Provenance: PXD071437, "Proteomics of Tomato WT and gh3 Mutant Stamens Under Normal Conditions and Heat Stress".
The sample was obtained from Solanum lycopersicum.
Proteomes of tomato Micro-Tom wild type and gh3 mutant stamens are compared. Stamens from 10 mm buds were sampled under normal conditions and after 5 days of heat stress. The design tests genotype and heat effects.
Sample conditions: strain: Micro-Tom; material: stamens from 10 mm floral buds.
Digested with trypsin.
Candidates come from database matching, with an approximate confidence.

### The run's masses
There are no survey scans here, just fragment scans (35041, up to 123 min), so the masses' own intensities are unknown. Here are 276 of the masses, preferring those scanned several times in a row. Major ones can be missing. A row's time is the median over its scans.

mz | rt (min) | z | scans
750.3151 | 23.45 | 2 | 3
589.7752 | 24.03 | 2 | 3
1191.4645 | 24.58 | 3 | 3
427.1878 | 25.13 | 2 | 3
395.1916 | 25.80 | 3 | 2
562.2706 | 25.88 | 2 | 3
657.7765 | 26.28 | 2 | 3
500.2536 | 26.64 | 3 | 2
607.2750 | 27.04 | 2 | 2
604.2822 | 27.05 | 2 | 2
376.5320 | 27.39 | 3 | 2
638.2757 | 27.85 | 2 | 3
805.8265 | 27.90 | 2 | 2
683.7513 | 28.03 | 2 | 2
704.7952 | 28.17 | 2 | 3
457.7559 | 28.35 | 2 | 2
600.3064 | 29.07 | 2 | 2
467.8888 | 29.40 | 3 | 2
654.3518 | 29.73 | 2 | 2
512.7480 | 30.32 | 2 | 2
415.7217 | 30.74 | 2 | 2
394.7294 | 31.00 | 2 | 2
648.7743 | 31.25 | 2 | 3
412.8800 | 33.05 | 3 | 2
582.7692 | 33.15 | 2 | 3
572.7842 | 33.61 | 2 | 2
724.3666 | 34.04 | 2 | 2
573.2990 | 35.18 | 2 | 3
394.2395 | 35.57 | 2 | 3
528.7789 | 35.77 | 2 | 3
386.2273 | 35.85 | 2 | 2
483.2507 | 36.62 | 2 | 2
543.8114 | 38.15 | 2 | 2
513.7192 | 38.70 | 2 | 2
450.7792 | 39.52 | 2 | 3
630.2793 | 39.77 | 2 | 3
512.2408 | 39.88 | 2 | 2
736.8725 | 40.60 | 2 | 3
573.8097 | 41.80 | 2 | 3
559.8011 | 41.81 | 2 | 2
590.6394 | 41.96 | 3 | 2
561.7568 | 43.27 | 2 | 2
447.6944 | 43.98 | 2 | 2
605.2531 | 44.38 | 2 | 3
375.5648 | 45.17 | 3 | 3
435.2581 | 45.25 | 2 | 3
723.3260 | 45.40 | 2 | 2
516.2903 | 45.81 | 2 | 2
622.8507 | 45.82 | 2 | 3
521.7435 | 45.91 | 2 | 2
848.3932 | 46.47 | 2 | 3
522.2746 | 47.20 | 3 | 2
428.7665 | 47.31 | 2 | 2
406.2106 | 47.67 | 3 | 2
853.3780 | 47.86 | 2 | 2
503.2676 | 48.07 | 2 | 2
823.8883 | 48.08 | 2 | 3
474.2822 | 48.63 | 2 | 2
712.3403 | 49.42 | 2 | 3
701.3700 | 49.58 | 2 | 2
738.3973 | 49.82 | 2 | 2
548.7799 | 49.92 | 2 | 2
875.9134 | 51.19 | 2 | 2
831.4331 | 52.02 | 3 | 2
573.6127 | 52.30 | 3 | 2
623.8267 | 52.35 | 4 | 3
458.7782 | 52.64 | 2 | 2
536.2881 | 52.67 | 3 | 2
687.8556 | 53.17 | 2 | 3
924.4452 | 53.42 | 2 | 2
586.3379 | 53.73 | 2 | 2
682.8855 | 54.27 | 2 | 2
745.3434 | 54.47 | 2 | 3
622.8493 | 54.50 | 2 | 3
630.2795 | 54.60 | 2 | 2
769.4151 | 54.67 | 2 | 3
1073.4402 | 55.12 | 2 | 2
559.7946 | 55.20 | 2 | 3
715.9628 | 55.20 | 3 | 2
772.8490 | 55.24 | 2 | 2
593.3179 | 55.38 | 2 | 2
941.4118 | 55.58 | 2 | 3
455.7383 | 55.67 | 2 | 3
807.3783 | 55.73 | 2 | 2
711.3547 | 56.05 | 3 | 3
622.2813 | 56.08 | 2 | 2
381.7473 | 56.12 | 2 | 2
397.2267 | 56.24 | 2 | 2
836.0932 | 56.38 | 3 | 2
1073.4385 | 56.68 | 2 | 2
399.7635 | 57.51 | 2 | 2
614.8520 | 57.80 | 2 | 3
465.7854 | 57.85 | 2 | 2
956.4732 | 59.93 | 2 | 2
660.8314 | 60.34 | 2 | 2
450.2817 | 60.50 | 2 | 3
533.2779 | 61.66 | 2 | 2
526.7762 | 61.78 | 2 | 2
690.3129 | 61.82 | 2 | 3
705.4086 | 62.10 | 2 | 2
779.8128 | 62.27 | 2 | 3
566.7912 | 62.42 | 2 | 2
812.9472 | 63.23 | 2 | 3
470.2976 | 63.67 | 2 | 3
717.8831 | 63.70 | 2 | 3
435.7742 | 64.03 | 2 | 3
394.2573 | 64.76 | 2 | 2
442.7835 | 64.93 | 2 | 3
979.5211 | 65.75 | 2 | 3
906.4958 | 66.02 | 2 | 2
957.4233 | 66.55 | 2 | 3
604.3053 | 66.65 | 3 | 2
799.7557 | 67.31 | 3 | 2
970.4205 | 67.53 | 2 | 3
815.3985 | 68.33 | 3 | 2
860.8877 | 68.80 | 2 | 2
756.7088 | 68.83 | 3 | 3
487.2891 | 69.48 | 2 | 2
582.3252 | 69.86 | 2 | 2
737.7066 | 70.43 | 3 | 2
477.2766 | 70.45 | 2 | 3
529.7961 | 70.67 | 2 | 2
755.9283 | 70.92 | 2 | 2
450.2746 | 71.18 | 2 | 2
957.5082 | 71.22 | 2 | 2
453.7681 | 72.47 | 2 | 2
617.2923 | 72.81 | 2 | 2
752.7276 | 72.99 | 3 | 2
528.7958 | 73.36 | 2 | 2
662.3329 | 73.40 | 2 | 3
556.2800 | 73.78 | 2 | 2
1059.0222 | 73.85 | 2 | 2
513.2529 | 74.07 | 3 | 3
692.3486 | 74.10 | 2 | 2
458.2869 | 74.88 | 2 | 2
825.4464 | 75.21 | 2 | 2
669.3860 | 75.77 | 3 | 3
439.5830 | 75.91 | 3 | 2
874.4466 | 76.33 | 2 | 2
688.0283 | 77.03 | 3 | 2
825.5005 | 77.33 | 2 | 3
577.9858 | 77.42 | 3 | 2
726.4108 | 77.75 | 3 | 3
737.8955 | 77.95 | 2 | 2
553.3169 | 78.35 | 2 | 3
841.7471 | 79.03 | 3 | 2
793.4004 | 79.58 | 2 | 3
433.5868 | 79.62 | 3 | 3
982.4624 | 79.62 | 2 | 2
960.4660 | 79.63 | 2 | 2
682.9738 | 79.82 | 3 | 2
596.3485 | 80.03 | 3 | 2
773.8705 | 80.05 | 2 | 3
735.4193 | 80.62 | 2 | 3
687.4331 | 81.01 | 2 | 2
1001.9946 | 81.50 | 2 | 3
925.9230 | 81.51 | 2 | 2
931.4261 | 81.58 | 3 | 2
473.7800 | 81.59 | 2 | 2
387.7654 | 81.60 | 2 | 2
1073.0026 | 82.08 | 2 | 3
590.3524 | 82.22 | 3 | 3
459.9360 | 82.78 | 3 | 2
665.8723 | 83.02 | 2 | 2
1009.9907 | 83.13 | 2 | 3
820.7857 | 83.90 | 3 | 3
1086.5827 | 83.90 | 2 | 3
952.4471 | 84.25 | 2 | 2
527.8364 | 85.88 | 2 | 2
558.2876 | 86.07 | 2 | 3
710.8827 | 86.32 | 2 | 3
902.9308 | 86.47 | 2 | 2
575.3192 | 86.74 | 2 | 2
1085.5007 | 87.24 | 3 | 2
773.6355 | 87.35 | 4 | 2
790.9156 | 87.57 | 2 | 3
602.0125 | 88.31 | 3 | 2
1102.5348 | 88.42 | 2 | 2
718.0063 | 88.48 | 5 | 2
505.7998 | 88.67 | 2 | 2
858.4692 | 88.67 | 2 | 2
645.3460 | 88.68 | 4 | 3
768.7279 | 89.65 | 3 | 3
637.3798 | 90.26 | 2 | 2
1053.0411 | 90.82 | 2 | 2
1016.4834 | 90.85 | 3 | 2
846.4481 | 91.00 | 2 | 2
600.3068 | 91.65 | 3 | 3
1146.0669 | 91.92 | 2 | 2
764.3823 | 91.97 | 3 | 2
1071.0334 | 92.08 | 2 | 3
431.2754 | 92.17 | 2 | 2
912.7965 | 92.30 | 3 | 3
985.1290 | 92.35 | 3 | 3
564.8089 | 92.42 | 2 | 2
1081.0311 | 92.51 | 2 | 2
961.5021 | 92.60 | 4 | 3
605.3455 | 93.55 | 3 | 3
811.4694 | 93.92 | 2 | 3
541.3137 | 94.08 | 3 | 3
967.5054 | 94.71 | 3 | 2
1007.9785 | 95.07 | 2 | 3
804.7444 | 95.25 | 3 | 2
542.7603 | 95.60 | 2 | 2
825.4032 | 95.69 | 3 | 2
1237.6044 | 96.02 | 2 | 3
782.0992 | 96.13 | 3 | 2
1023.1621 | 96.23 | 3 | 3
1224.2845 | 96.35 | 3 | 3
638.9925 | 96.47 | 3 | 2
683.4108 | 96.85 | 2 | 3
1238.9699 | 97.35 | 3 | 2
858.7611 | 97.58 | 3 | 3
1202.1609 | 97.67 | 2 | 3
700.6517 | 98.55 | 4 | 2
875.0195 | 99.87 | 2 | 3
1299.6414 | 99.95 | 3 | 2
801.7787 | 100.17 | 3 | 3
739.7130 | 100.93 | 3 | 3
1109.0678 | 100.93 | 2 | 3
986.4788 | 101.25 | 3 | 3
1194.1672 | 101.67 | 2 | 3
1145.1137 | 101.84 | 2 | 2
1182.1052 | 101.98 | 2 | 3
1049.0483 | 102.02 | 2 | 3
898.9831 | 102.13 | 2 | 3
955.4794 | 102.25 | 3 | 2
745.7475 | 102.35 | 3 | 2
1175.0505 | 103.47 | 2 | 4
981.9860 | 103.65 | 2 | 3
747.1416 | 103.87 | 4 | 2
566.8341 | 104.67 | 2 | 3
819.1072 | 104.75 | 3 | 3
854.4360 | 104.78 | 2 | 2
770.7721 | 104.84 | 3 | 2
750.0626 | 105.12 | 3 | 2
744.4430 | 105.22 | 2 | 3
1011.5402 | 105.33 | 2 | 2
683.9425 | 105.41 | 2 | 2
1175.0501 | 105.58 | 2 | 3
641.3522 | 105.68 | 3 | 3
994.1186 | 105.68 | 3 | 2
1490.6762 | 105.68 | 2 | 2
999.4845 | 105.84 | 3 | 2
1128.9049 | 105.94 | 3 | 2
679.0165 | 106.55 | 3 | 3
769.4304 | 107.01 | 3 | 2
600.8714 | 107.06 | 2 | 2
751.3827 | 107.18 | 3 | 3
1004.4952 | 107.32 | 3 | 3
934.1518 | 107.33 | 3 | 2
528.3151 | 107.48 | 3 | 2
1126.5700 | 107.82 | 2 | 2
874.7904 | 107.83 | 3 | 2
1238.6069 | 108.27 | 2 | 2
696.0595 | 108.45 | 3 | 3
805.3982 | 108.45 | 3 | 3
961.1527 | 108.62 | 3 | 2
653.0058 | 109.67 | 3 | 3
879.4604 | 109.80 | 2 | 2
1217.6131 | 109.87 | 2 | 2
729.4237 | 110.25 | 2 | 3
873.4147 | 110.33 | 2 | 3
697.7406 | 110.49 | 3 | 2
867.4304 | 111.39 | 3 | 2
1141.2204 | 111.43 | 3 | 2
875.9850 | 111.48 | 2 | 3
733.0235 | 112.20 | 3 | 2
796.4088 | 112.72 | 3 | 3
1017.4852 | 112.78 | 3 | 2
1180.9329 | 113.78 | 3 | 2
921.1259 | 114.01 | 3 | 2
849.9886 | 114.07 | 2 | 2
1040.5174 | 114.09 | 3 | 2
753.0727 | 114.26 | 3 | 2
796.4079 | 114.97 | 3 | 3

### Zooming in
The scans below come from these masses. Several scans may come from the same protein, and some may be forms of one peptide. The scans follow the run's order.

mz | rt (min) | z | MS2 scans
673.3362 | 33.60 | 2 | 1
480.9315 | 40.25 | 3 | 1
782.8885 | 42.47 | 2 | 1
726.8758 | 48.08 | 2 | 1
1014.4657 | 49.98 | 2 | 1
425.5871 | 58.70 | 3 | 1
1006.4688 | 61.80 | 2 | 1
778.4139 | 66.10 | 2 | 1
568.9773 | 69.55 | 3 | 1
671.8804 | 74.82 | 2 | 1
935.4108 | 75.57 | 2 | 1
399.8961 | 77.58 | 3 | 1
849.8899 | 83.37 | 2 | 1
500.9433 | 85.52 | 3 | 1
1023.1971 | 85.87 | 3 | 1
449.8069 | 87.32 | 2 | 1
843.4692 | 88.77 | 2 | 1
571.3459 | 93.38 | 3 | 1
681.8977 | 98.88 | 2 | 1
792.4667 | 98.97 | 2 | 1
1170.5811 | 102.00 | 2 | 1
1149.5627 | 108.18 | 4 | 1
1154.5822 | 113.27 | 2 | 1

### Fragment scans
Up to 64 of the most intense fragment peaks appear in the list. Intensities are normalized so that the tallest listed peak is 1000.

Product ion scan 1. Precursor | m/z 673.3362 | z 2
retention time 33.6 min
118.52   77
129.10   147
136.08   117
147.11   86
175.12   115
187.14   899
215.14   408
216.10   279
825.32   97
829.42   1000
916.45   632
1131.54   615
Matched peaks: 175.12 [y1]; 187.14 [a2]; 215.14 [b2]; 216.10 [internal SQ]; 829.42 [y7]; 916.45 [y8]; 1131.54 [y10]
Best hit: TLSQSPNSNELR
Posterior probability: 0.90
Protein: Glabrous enhancer-binding protein-like DBD domain-containing protein (A0A3Q7IZ76)

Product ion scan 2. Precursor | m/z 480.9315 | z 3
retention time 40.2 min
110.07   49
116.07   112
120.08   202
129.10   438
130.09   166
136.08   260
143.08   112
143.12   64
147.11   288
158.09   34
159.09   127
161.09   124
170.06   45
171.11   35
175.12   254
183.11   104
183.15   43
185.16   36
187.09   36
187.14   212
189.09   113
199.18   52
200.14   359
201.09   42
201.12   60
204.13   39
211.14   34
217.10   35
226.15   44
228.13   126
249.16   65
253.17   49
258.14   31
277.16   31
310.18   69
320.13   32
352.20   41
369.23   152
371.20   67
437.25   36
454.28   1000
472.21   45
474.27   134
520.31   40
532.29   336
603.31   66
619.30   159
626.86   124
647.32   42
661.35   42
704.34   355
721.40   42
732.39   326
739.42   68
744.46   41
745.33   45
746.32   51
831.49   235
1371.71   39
Matched peaks: none made
Best hit: not identified

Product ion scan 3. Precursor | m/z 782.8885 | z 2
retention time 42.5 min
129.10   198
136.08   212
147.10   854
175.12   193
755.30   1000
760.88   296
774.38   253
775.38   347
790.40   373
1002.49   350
Matched peaks: 175.12 [y1]; 774.38 [parent-NH3++]; 775.38 [b7]; 790.40 [y8]; 1002.49 [y10]
Best hit: TSFARPDSVAEAASR
Posterior probability: 0.60
Protein: PRA1 family protein (A0A3Q7GVG2), if the peptide is right

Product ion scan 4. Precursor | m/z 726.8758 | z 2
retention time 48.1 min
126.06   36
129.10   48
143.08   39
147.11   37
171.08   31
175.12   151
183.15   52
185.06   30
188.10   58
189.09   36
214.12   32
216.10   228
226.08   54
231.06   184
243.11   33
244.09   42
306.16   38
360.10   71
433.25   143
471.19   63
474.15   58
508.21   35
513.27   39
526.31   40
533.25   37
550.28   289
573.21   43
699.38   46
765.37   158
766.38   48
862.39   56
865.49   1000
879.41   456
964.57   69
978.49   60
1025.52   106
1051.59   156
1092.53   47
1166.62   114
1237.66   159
Matched peaks: 175.12 [y1]; 188.10 [a2]; 216.10 [b2]; 433.25 [y7++]; 471.19 [b5-H2O]; 526.31 [y4]; 865.49 [y7]; 964.57 [y8]; 1051.59 [y9]; 1166.62 [y10]; 1237.66 [y11]
Best hit: NTADSVPLEHITR
Posterior probability: 0.99
Protein: Eukaryotic translation initiation factor 3 subunit K (LOC101266955, A0A3Q7I640)
Probably co-isolated: DDENVNSQPFMR (2+), giving 231.06 [b2]; 306.16 [y2]; 360.10 [b3]; 474.15 [b4]; 550.28 [y4]; 573.21 [b5]; 765.37 [y6]; 879.41 [y7]; 978.49 [y8]; 1092.53 [y9]

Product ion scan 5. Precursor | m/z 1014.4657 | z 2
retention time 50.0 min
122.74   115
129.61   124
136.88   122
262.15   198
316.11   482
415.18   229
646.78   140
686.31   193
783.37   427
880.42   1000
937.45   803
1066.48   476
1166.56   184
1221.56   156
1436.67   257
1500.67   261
Matched peaks: 262.15 [y2]; 316.11 [b3]; 415.18 [b4]; 686.31 [y6]; 783.37 [y7]; 880.42 [y8]; 937.45 [y9]; 1066.48 [y10]; 1436.67 [y14-CH4SO]; 1500.67 [y14]
Best hit: GEEVISM[+15.9949]TVEGPPPPDDSR
Posterior probability: 0.99
Protein: Small nuclear ribonucleoprotein-associated protein (A0A3Q7GMS7)

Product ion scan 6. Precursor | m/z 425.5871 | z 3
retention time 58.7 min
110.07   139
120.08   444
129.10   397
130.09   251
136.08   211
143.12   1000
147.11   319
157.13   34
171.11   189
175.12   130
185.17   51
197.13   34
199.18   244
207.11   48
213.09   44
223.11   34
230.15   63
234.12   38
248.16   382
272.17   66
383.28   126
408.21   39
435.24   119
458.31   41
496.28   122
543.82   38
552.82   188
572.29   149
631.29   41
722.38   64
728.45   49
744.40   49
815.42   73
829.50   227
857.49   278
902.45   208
Matched peaks: 120.08 [imm(F)]; 129.10 [y1-H2O]; 130.09 [y1-NH3]; 143.12 [a2]; 147.11 [y1]; 171.11 [b2]; 230.15 [y2-H2O]; 248.16 [y2]; 383.28 [internal LLR]; 496.28 [y8++]; 543.82 [y9-H2O++]; 552.82 [y9++]; 722.38 [y6]
Best hit: AVLLRPFTETK
Posterior probability: 0.95
Protein: Methyltransferase (A0A3Q7JFC5)

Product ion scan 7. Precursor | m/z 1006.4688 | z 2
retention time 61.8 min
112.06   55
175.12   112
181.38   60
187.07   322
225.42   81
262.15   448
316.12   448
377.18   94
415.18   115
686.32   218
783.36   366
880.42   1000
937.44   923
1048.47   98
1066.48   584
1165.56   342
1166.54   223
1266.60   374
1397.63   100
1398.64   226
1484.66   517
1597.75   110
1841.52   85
Relative to scan 5, the neutral mass is about 15.99 Da lighter. Shared peaks include that scan's b3, b4, y2, y6, y7, y8, y9 and y10. Shifted by that mass: that scan's y14 to 1484.66.
Matched peaks: 175.12 [y1]; 187.07 [b2]; 262.15 [y2]; 316.12 [b3]; 377.18 [y3]; 415.18 [b4]; 686.32 [y6]; 783.36 [y7]; 880.42 [y8]; 937.44 [y9]; 1048.47 [y10-H2O]; 1066.48 [y10]; 1165.56 [y11]; 1266.60 [y12]; 1397.63 [y13]; 1484.66 [y14]; 1597.75 [y15]
Best hit: GEEVISMTVEGPPPPDDSR
Posterior probability: 0.99
Protein: Small nuclear ribonucleoprotein-associated protein (A0A3Q7GMS7)

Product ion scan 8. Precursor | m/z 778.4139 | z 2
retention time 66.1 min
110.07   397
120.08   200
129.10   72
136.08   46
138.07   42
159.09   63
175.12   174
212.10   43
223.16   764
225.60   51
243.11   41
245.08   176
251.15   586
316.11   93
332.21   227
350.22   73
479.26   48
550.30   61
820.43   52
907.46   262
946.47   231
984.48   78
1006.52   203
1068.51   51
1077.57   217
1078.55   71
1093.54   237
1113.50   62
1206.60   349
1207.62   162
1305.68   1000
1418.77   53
Matched peaks: 110.07 [imm(H)]; 120.08 [imm(F)]; 175.12 [y1]; 223.16 [a2]; 251.15 [b2]; 332.21 [b3-H2O]; 350.22 [b3]; 479.26 [b4]; 550.30 [b5]; 820.43 [y7]; 907.46 [y8]; 1006.52 [y9]; 1077.57 [y10]; 1206.60 [y11]; 1305.68 [y12]; 1418.77 [y13]
Best hit: HIVEAVSGFEQAIR
Posterior probability: 0.99
Protein: Eukaryotic translation initiation factor 3 subunit K (LOC101266955, A0A3Q7I640)

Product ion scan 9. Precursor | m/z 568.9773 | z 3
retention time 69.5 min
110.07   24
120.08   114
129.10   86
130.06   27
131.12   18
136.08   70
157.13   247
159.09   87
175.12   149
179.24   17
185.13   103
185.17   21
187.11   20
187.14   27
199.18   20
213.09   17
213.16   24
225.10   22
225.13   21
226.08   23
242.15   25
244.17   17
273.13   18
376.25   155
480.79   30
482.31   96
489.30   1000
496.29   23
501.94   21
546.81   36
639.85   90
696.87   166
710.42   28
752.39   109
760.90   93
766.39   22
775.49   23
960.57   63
Matched peaks: 157.13 [a2]; 159.09 [imm(W)]; 175.12 [y1]; 185.13 [b2]; 213.09 [internal DP]; 242.15 [internal LQ]; 376.25 [y6++]; 480.79 [y8-NH3++]; 482.31 [y4]; 489.30 [y8++]; 496.29 [internal PELR]; 546.81 [y9++]; 639.85 [y10++]; 696.87 [y11++]; 752.39 [y12-NH3++]; 760.90 [y12++]; 960.57 [y8-NH3]
Best hit: ALQNWDPELRPPLR
Posterior probability: 0.99
Protein: Methyltransferase (A0A3Q7JFC5)

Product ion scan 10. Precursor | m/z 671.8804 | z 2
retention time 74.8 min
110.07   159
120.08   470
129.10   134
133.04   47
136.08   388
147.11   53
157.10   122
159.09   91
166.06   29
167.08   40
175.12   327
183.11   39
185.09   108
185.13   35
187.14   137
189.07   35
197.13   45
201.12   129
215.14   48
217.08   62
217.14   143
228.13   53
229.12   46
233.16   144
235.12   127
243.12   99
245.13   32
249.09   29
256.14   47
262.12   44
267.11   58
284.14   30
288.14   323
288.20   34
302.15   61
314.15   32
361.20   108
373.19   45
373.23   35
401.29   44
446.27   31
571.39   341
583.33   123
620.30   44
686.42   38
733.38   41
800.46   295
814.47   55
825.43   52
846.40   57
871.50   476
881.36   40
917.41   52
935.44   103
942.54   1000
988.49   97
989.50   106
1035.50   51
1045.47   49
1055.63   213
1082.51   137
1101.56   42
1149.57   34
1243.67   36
Matched peaks: 129.10 [a2]; 157.10 [b2]; 175.12 [y1]; 185.13 [internal IA]; 189.07 [internal GM]; 217.14 [internal MI-CO]; 245.13 [internal MI]; 288.14 [b3]; 288.20 [y2]; 302.15 [internal GMI]; 373.19 [internal GMIA]; 401.29 [y3]; 571.39 [y5]; 686.42 [y6]; 800.46 [y7]; 871.50 [y8]; 942.54 [y9]; 1055.63 [y10]; 1243.67 [y12]
Best hit: VGMIAANDGILLR
Posterior probability: 0.99
Protein: Uncharacterized protein (FPPS2, A0A3Q7IB68)

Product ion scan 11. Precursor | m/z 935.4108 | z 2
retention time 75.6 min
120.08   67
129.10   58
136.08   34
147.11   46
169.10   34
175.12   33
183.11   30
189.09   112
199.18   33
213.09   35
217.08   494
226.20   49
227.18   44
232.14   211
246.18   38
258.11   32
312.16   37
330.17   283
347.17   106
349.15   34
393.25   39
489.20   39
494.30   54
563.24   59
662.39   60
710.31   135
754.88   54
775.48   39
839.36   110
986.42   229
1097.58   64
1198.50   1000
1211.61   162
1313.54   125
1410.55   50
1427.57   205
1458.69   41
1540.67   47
Matched peaks: 120.08 [imm(F)]; 175.12 [y1]; 189.09 [a2]; 199.18 [internal LL-CO]; 213.09 [internal DP]; 217.08 [b2]; 227.18 [internal LL]; 232.14 [y2]; 312.16 [b3-H2O]; 330.17 [b3]; 347.17 [y3]; 489.20 [internal PDFE]; 563.24 [y5]; 710.31 [y6]; 839.36 [y7]; 986.42 [y8]; 1198.50 [y10]; 1313.54 [y11]; 1410.55 [y12-NH3]; 1427.57 [y12]; 1540.67 [y13]
Best hit: SELLNDPDFEFTDDGR
Posterior probability: 0.99
Protein: Uncharacterized protein (FPPS2, A0A3Q7IB68)

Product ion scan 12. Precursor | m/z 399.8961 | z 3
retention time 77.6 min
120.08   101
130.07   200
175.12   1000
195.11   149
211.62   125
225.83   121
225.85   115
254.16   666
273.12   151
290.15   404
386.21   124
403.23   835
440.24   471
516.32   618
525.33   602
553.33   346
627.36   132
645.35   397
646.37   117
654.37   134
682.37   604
Matched peaks: 175.12 [y1]; 211.62 [b3-H2O++]; 254.16 [b2]; 273.12 [y2-NH3]; 290.15 [y2]; 386.21 [y3-NH3]; 403.23 [y3]; 440.24 [b3]; 516.32 [y4]; 525.33 [a4]; 553.33 [b4]; 627.36 [y5-H2O]; 645.35 [y5]; 654.37 [a5]; 682.37 [b5]
Best hit: RPWLELLDR
Posterior probability: 0.99
Protein: PRA1 family protein (A0A3Q7GVG2)

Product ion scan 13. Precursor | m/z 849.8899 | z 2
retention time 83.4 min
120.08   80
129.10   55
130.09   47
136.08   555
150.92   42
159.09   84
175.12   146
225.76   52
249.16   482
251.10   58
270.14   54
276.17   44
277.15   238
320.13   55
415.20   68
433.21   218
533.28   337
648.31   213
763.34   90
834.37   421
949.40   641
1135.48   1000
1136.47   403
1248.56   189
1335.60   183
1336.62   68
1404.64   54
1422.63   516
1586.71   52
Matched peaks: 136.08 [imm(Y)]; 159.09 [imm(W)]; 175.12 [y1]; 249.16 [a2]; 251.10 [internal YS]; 276.17 [y2]; 277.15 [b2]; 415.20 [internal LWD]; 433.21 [b4-H2O]; 533.28 [y4]; 648.31 [y5]; 763.34 [y6]; 834.37 [y7]; 949.40 [y8]; 1135.48 [y9]; 1248.56 [y10]; 1335.60 [y11]; 1422.63 [y12]
Best hit: IYSSLWDADDWATR
Posterior probability: 0.99
Protein: Probable xyloglucan endotransglucosylase/hydrolase 1 (XTH1, Q40144)

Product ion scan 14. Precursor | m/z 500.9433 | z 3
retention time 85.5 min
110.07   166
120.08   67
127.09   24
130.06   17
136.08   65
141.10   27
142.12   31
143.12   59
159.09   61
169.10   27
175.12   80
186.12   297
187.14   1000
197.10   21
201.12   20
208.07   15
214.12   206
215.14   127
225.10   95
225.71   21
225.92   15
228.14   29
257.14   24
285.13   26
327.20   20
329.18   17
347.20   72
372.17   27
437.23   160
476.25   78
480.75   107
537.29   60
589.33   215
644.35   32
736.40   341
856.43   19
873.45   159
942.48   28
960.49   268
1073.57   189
Matched peaks: 110.07 [imm(H)]; 120.08 [imm(F)]; 175.12 [y1]; 186.12 [internal NV-CO]; 187.14 [a2]; 197.10 [internal SH-CO]; 201.12 [internal LS]; 214.12 [internal NV]; 215.14 [b2]; 225.10 [internal SH]; 228.14 [internal LN]; 257.14 [internal HF-CO]; 285.13 [internal HF]; 327.20 [internal LNV]; 329.18 [b3]; 347.20 [y3]; 372.17 [internal SHF]; 437.23 [y7++]; 476.25 [y4]; 480.75 [y8++]; 537.29 [y9++]; 589.33 [y5]; 736.40 [y6]; 856.43 [y7-NH3]; 873.45 [y7]; 942.48 [y8-H2O]; 960.49 [y8]; 1073.57 [y9]
Best hit: TLNVLSHFLETAR
Posterior probability: 0.99
Protein: Eukaryotic translation initiation factor 3 subunit K (LOC101266955, A0A3Q7I640)

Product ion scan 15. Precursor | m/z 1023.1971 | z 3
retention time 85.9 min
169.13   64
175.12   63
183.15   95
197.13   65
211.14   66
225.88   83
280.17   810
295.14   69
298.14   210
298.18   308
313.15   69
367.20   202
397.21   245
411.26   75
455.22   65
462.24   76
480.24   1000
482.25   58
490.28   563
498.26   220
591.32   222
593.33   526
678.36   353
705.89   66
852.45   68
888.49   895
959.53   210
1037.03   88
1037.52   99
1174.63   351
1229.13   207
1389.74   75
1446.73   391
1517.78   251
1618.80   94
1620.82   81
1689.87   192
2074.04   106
Matched peaks: 169.13 [internal PV-CO]; 175.12 [y1]; 183.15 [internal LP-CO]; 197.13 [internal PV]; 211.14 [internal LP]; 280.17 [internal PVT-H2O]; 295.14 [internal SPQ-H2O]; 298.14 [b3]; 298.18 [internal PVT]; 313.15 [internal SPQ]; 397.21 [b4]; 480.24 [b5-H2O]; 490.28 [y4]; 498.26 [b5]; 591.32 [y5]; 593.33 [b6-H2O]; 678.36 [y6]; 888.49 [y8]; 959.53 [y9]; 1037.03 [y21++]; 1174.63 [y11]; 1229.13 [y25++]; 1389.74 [y13]; 1446.73 [y14]; 1517.78 [y15]; 1618.80 [y16]; 1689.87 [y17]
Best hit: [+42.0106]-ASPVTLPISSPQSAATAGSQSQAPISTPAFR
Posterior probability: 0.99
Protein: PRA1 family protein (A0A3Q7GVG2)

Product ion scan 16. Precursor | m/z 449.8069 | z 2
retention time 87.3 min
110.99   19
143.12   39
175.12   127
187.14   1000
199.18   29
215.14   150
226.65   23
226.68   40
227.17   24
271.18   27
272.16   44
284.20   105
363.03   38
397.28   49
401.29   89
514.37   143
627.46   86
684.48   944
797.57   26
Matched peaks: 175.12 [y1]; 187.14 [a2]; 199.18 [internal LL-CO]; 215.14 [b2]; 227.17 [internal LL]; 271.18 [y2-NH3]; 272.16 [b3]; 284.20 [internal LGL]; 397.28 [internal LGLL]; 401.29 [y3]; 514.37 [y4]; 627.46 [y5]; 684.48 [y6]; 797.57 [y7]
Best hit: TLGLLLLR
Posterior probability: 0.99
Protein: Small nuclear ribonucleoprotein-associated protein (A0A3Q7GMS7)

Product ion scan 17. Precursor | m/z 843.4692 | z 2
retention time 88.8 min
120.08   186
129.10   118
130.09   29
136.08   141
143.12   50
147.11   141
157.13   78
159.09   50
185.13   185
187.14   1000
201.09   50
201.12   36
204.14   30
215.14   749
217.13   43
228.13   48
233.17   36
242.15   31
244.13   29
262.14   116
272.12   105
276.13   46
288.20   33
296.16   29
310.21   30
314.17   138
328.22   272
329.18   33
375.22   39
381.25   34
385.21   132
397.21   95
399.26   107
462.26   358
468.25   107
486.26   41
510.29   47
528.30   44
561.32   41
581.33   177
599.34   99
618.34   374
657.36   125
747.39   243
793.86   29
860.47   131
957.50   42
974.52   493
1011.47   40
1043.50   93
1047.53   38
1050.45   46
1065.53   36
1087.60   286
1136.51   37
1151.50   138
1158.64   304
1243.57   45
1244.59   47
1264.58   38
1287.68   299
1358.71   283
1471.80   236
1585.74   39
Matched peaks: 129.10 [y1-H2O]; 130.09 [y1-NH3]; 147.11 [y1]; 157.13 [internal LA-CO]; 185.13 [internal LA]; 187.14 [a2]; 201.09 [internal AE]; 201.12 [internal SL]; 215.14 [b2]; 228.13 [internal IN]; 244.13 [y2-H2O]; 262.14 [y2]; 272.12 [internal AEA]; 296.16 [internal LAE-H2O]; 310.21 [b3-H2O]; 314.17 [internal LAE]; 328.22 [b3]; 375.22 [y3]; 381.25 [b4-H2O]; 385.21 [internal LAEA]; 399.26 [b4]; 462.26 [y4]; 510.29 [b5-H2O]; 528.30 [b5]; 561.32 [y5]; 581.33 [b6-H2O]; 599.34 [b6]; 618.34 [y6]; 747.39 [y7]; 860.47 [y8]; 974.52 [y9]; 1087.60 [y10]; 1158.64 [y11]; 1287.68 [y12]; 1358.71 [y13]; 1471.80 [y14]
Best hit: TILAEAINIEGVSLDK
Posterior probability: 0.99
Protein: Eukaryotic translation initiation factor 3 subunit K (LOC101266955, A0A3Q7I640)

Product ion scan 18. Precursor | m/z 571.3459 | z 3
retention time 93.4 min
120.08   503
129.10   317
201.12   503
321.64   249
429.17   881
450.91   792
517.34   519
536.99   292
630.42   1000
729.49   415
Matched peaks: 129.10 [y1-H2O]; 517.34 [y5]; 630.42 [y6]; 729.49 [y7]
Best hit: KLLELEEQVLTGVLK
Posterior probability: 0.60
Protein: Methyltransferase (A0A3Q7JFC5), if the peptide is right

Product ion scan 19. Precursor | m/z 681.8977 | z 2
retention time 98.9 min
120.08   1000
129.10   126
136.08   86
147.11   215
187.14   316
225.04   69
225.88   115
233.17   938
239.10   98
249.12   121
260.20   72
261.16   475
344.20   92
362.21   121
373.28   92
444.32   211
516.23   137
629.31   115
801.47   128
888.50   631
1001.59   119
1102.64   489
Matched peaks: 120.08 [imm(F)]; 129.10 [y1-H2O]; 147.11 [y1]; 233.17 [a2]; 249.12 [internal FT]; 260.20 [y2]; 261.16 [b2]; 344.20 [b3-H2O]; 362.21 [b3]; 373.28 [y3]; 444.32 [y4]; 801.47 [y7]; 888.50 [y8]; 1001.59 [y9]; 1102.64 [y10]
Best hit: LFTLSDEIALLK
Posterior probability: 0.99
Protein: Glabrous enhancer-binding protein-like DBD domain-containing protein (A0A3Q7IZ76)

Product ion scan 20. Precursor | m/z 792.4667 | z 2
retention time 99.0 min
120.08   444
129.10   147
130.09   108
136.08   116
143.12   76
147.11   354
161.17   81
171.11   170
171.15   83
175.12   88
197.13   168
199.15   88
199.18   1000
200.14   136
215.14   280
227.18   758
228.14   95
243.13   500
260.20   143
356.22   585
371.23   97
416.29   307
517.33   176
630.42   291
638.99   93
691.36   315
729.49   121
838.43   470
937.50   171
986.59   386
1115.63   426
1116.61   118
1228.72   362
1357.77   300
Matched peaks: 129.10 [y1-H2O]; 130.09 [y1-NH3]; 147.11 [y1]; 197.13 [internal LT-H2O]; 199.18 [a2]; 215.14 [internal LT]; 227.18 [b2]; 243.13 [internal LE]; 260.20 [y2]; 356.22 [b3]; 371.23 [internal VLTG]; 416.29 [y4]; 517.33 [y5]; 630.42 [y6]; 729.49 [y7]; 838.43 [b7-NH3]; 937.50 [b8-NH3]; 986.59 [y9]; 1115.63 [y10]; 1228.72 [y11]; 1357.77 [y12]
Best hit: LLELEEQVLTGVLK
Posterior probability: 0.99
Protein: Methyltransferase (A0A3Q7JFC5)

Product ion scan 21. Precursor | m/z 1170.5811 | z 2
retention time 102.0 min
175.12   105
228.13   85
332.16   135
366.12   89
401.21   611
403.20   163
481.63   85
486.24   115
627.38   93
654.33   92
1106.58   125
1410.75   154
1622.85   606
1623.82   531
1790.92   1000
Matched peaks: 175.12 [y1]; 332.16 [b3]; 366.12 [internal M[+15.9949]AM[+15.9949]]; 401.21 [y3]; 403.20 [b4]; 486.24 [b5-CH4SO]; 627.38 [y5]; 654.33 [b7-CH4SO]; 1410.75 [y11]; 1790.92 [y15]
Best hit: ALM[+15.9949]AM[+15.9949]PAPDYSLC[+57.0215]LFLIPER
Posterior probability: 0.90
Protein: Eukaryotic translation initiation factor 3 subunit K (LOC101266955, A0A3Q7I640)

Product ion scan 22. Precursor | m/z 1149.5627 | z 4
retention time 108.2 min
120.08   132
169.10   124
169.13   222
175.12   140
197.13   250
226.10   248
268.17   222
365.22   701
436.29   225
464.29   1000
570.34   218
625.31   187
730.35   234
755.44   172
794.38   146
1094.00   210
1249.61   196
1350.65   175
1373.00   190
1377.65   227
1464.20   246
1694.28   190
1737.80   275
Matched peaks: none made
Best hit: not identified

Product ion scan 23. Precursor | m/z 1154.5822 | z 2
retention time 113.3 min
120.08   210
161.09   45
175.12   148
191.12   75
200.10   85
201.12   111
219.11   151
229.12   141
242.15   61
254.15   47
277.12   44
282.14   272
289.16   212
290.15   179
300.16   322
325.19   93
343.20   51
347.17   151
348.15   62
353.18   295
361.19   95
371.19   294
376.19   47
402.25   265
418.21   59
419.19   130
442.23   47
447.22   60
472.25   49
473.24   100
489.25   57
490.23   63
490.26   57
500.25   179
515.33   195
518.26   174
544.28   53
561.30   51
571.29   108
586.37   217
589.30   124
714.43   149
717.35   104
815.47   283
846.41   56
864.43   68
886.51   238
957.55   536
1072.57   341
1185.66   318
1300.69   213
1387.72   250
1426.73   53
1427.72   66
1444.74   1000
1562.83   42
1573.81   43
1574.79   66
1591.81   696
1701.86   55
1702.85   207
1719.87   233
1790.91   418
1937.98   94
Matched peaks: 120.08 [imm(F)]; 175.12 [y1]; 1790.91 [y15]
Best hit: ALMAMPAPDYSLC[+57.0215]LFLIPER
Posterior probability: 0.60
Protein: Eukaryotic translation initiation factor 3 subunit K (LOC101266955, A0A3Q7I640), if the peptide is right

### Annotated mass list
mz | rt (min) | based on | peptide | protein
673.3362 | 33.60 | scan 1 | TLSQSPNSNELR | Glabrous enhancer-binding protein-like DBD domain-containing protein (A0A3Q7IZ76)
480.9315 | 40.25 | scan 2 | unlabelled | -
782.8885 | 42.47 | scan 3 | TSFARPDSVAEAASR (uncertain) | PRA1 family protein (A0A3Q7GVG2), if the peptide is right
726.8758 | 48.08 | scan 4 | NTADSVPLEHITR | Eukaryotic translation initiation factor 3 subunit K (A0A3Q7I640)
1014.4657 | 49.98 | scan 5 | GEEVISM[+15.9949]TVEGPPPPDDSR | Small nuclear ribonucleoprotein-associated protein (A0A3Q7GMS7)
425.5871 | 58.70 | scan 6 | AVLLRPFTETK | Methyltransferase (A0A3Q7JFC5)
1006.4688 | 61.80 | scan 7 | GEEVISMTVEGPPPPDDSR | Small nuclear ribonucleoprotein-associated protein (A0A3Q7GMS7)
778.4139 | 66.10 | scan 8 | HIVEAVSGFEQAIR | Eukaryotic translation initiation factor 3 subunit K (A0A3Q7I640)
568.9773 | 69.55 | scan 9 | ALQNWDPELRPPLR | Methyltransferase (A0A3Q7JFC5)
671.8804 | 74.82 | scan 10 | VGMIAANDGILLR | FPPS2
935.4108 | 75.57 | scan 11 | SELLNDPDFEFTDDGR | FPPS2
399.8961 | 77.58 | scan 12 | RPWLELLDR | PRA1 family protein (A0A3Q7GVG2)
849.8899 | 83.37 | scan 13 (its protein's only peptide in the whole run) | IYSSLWDADDWATR | XTH1 (rests on one peptide)
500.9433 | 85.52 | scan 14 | TLNVLSHFLETAR | Eukaryotic translation initiation factor 3 subunit K (A0A3Q7I640)
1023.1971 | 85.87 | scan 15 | [+42.0106]-ASPVTLPISSPQSAATAGSQSQAPISTPAFR | PRA1 family protein (A0A3Q7GVG2)
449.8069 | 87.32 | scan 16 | TLGLLLLR | Small nuclear ribonucleoprotein-associated protein (A0A3Q7GMS7)
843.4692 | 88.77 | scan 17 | TILAEAINIEGVSLDK | Eukaryotic translation initiation factor 3 subunit K (A0A3Q7I640)
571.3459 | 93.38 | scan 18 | KLLELEEQVLTGVLK (uncertain) | Methyltransferase (A0A3Q7JFC5), if the peptide is right
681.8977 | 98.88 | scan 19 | LFTLSDEIALLK | Glabrous enhancer-binding protein-like DBD domain-containing protein (A0A3Q7IZ76)
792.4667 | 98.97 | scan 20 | LLELEEQVLTGVLK | Methyltransferase (A0A3Q7JFC5)
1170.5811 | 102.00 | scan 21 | ALM[+15.9949]AM[+15.9949]PAPDYSLC[+57.0215]LFLIPER | Eukaryotic translation initiation factor 3 subunit K (A0A3Q7I640)
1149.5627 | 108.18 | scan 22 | unlabelled | -
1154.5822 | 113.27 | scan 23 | ALMAMPAPDYSLC[+57.0215]LFLIPER (uncertain) | Eukaryotic translation initiation factor 3 subunit K (A0A3Q7I640), if the peptide is right

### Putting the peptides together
- Scans 1 and 19: 2 peptides of Glabrous enhancer-binding protein-like DBD domain-containing protein (A0A3Q7IZ76). These scans cover residues 45-68 of its 216 residues.
- Scans 4, 8, 14, 17 and 21: 5 peptides of Eukaryotic translation initiation factor 3 subunit K (LOC101266955, A0A3Q7I640). These scans cover residues 80-99, 108-120, 133-146, 163-178 and 216-228 of its 234 residues. Scan 23 may belong here too.
- Scans 5, 7 and 16: 2 peptides of Small nuclear ribonucleoprotein-associated protein (A0A3Q7GMS7). These scans cover residues 66-92 of its 281 residues.
- Scans 6, 9 and 20: 3 peptides of Methyltransferase (A0A3Q7JFC5). These scans cover residues 168-181, 301-311 and 372-385 of its 727 residues. Scan 18 may belong here too.
- Scans 10 and 11: 2 peptides of Uncharacterized protein (FPPS2, A0A3Q7IB68). These scans cover residues 79-94 and 176-188 of its 404 residues.
- Scans 12 and 15: 2 peptides of PRA1 family protein (A0A3Q7GVG2). These scans cover residues 2-32 and 50-58 of its 204 residues. Scan 3 may belong here too.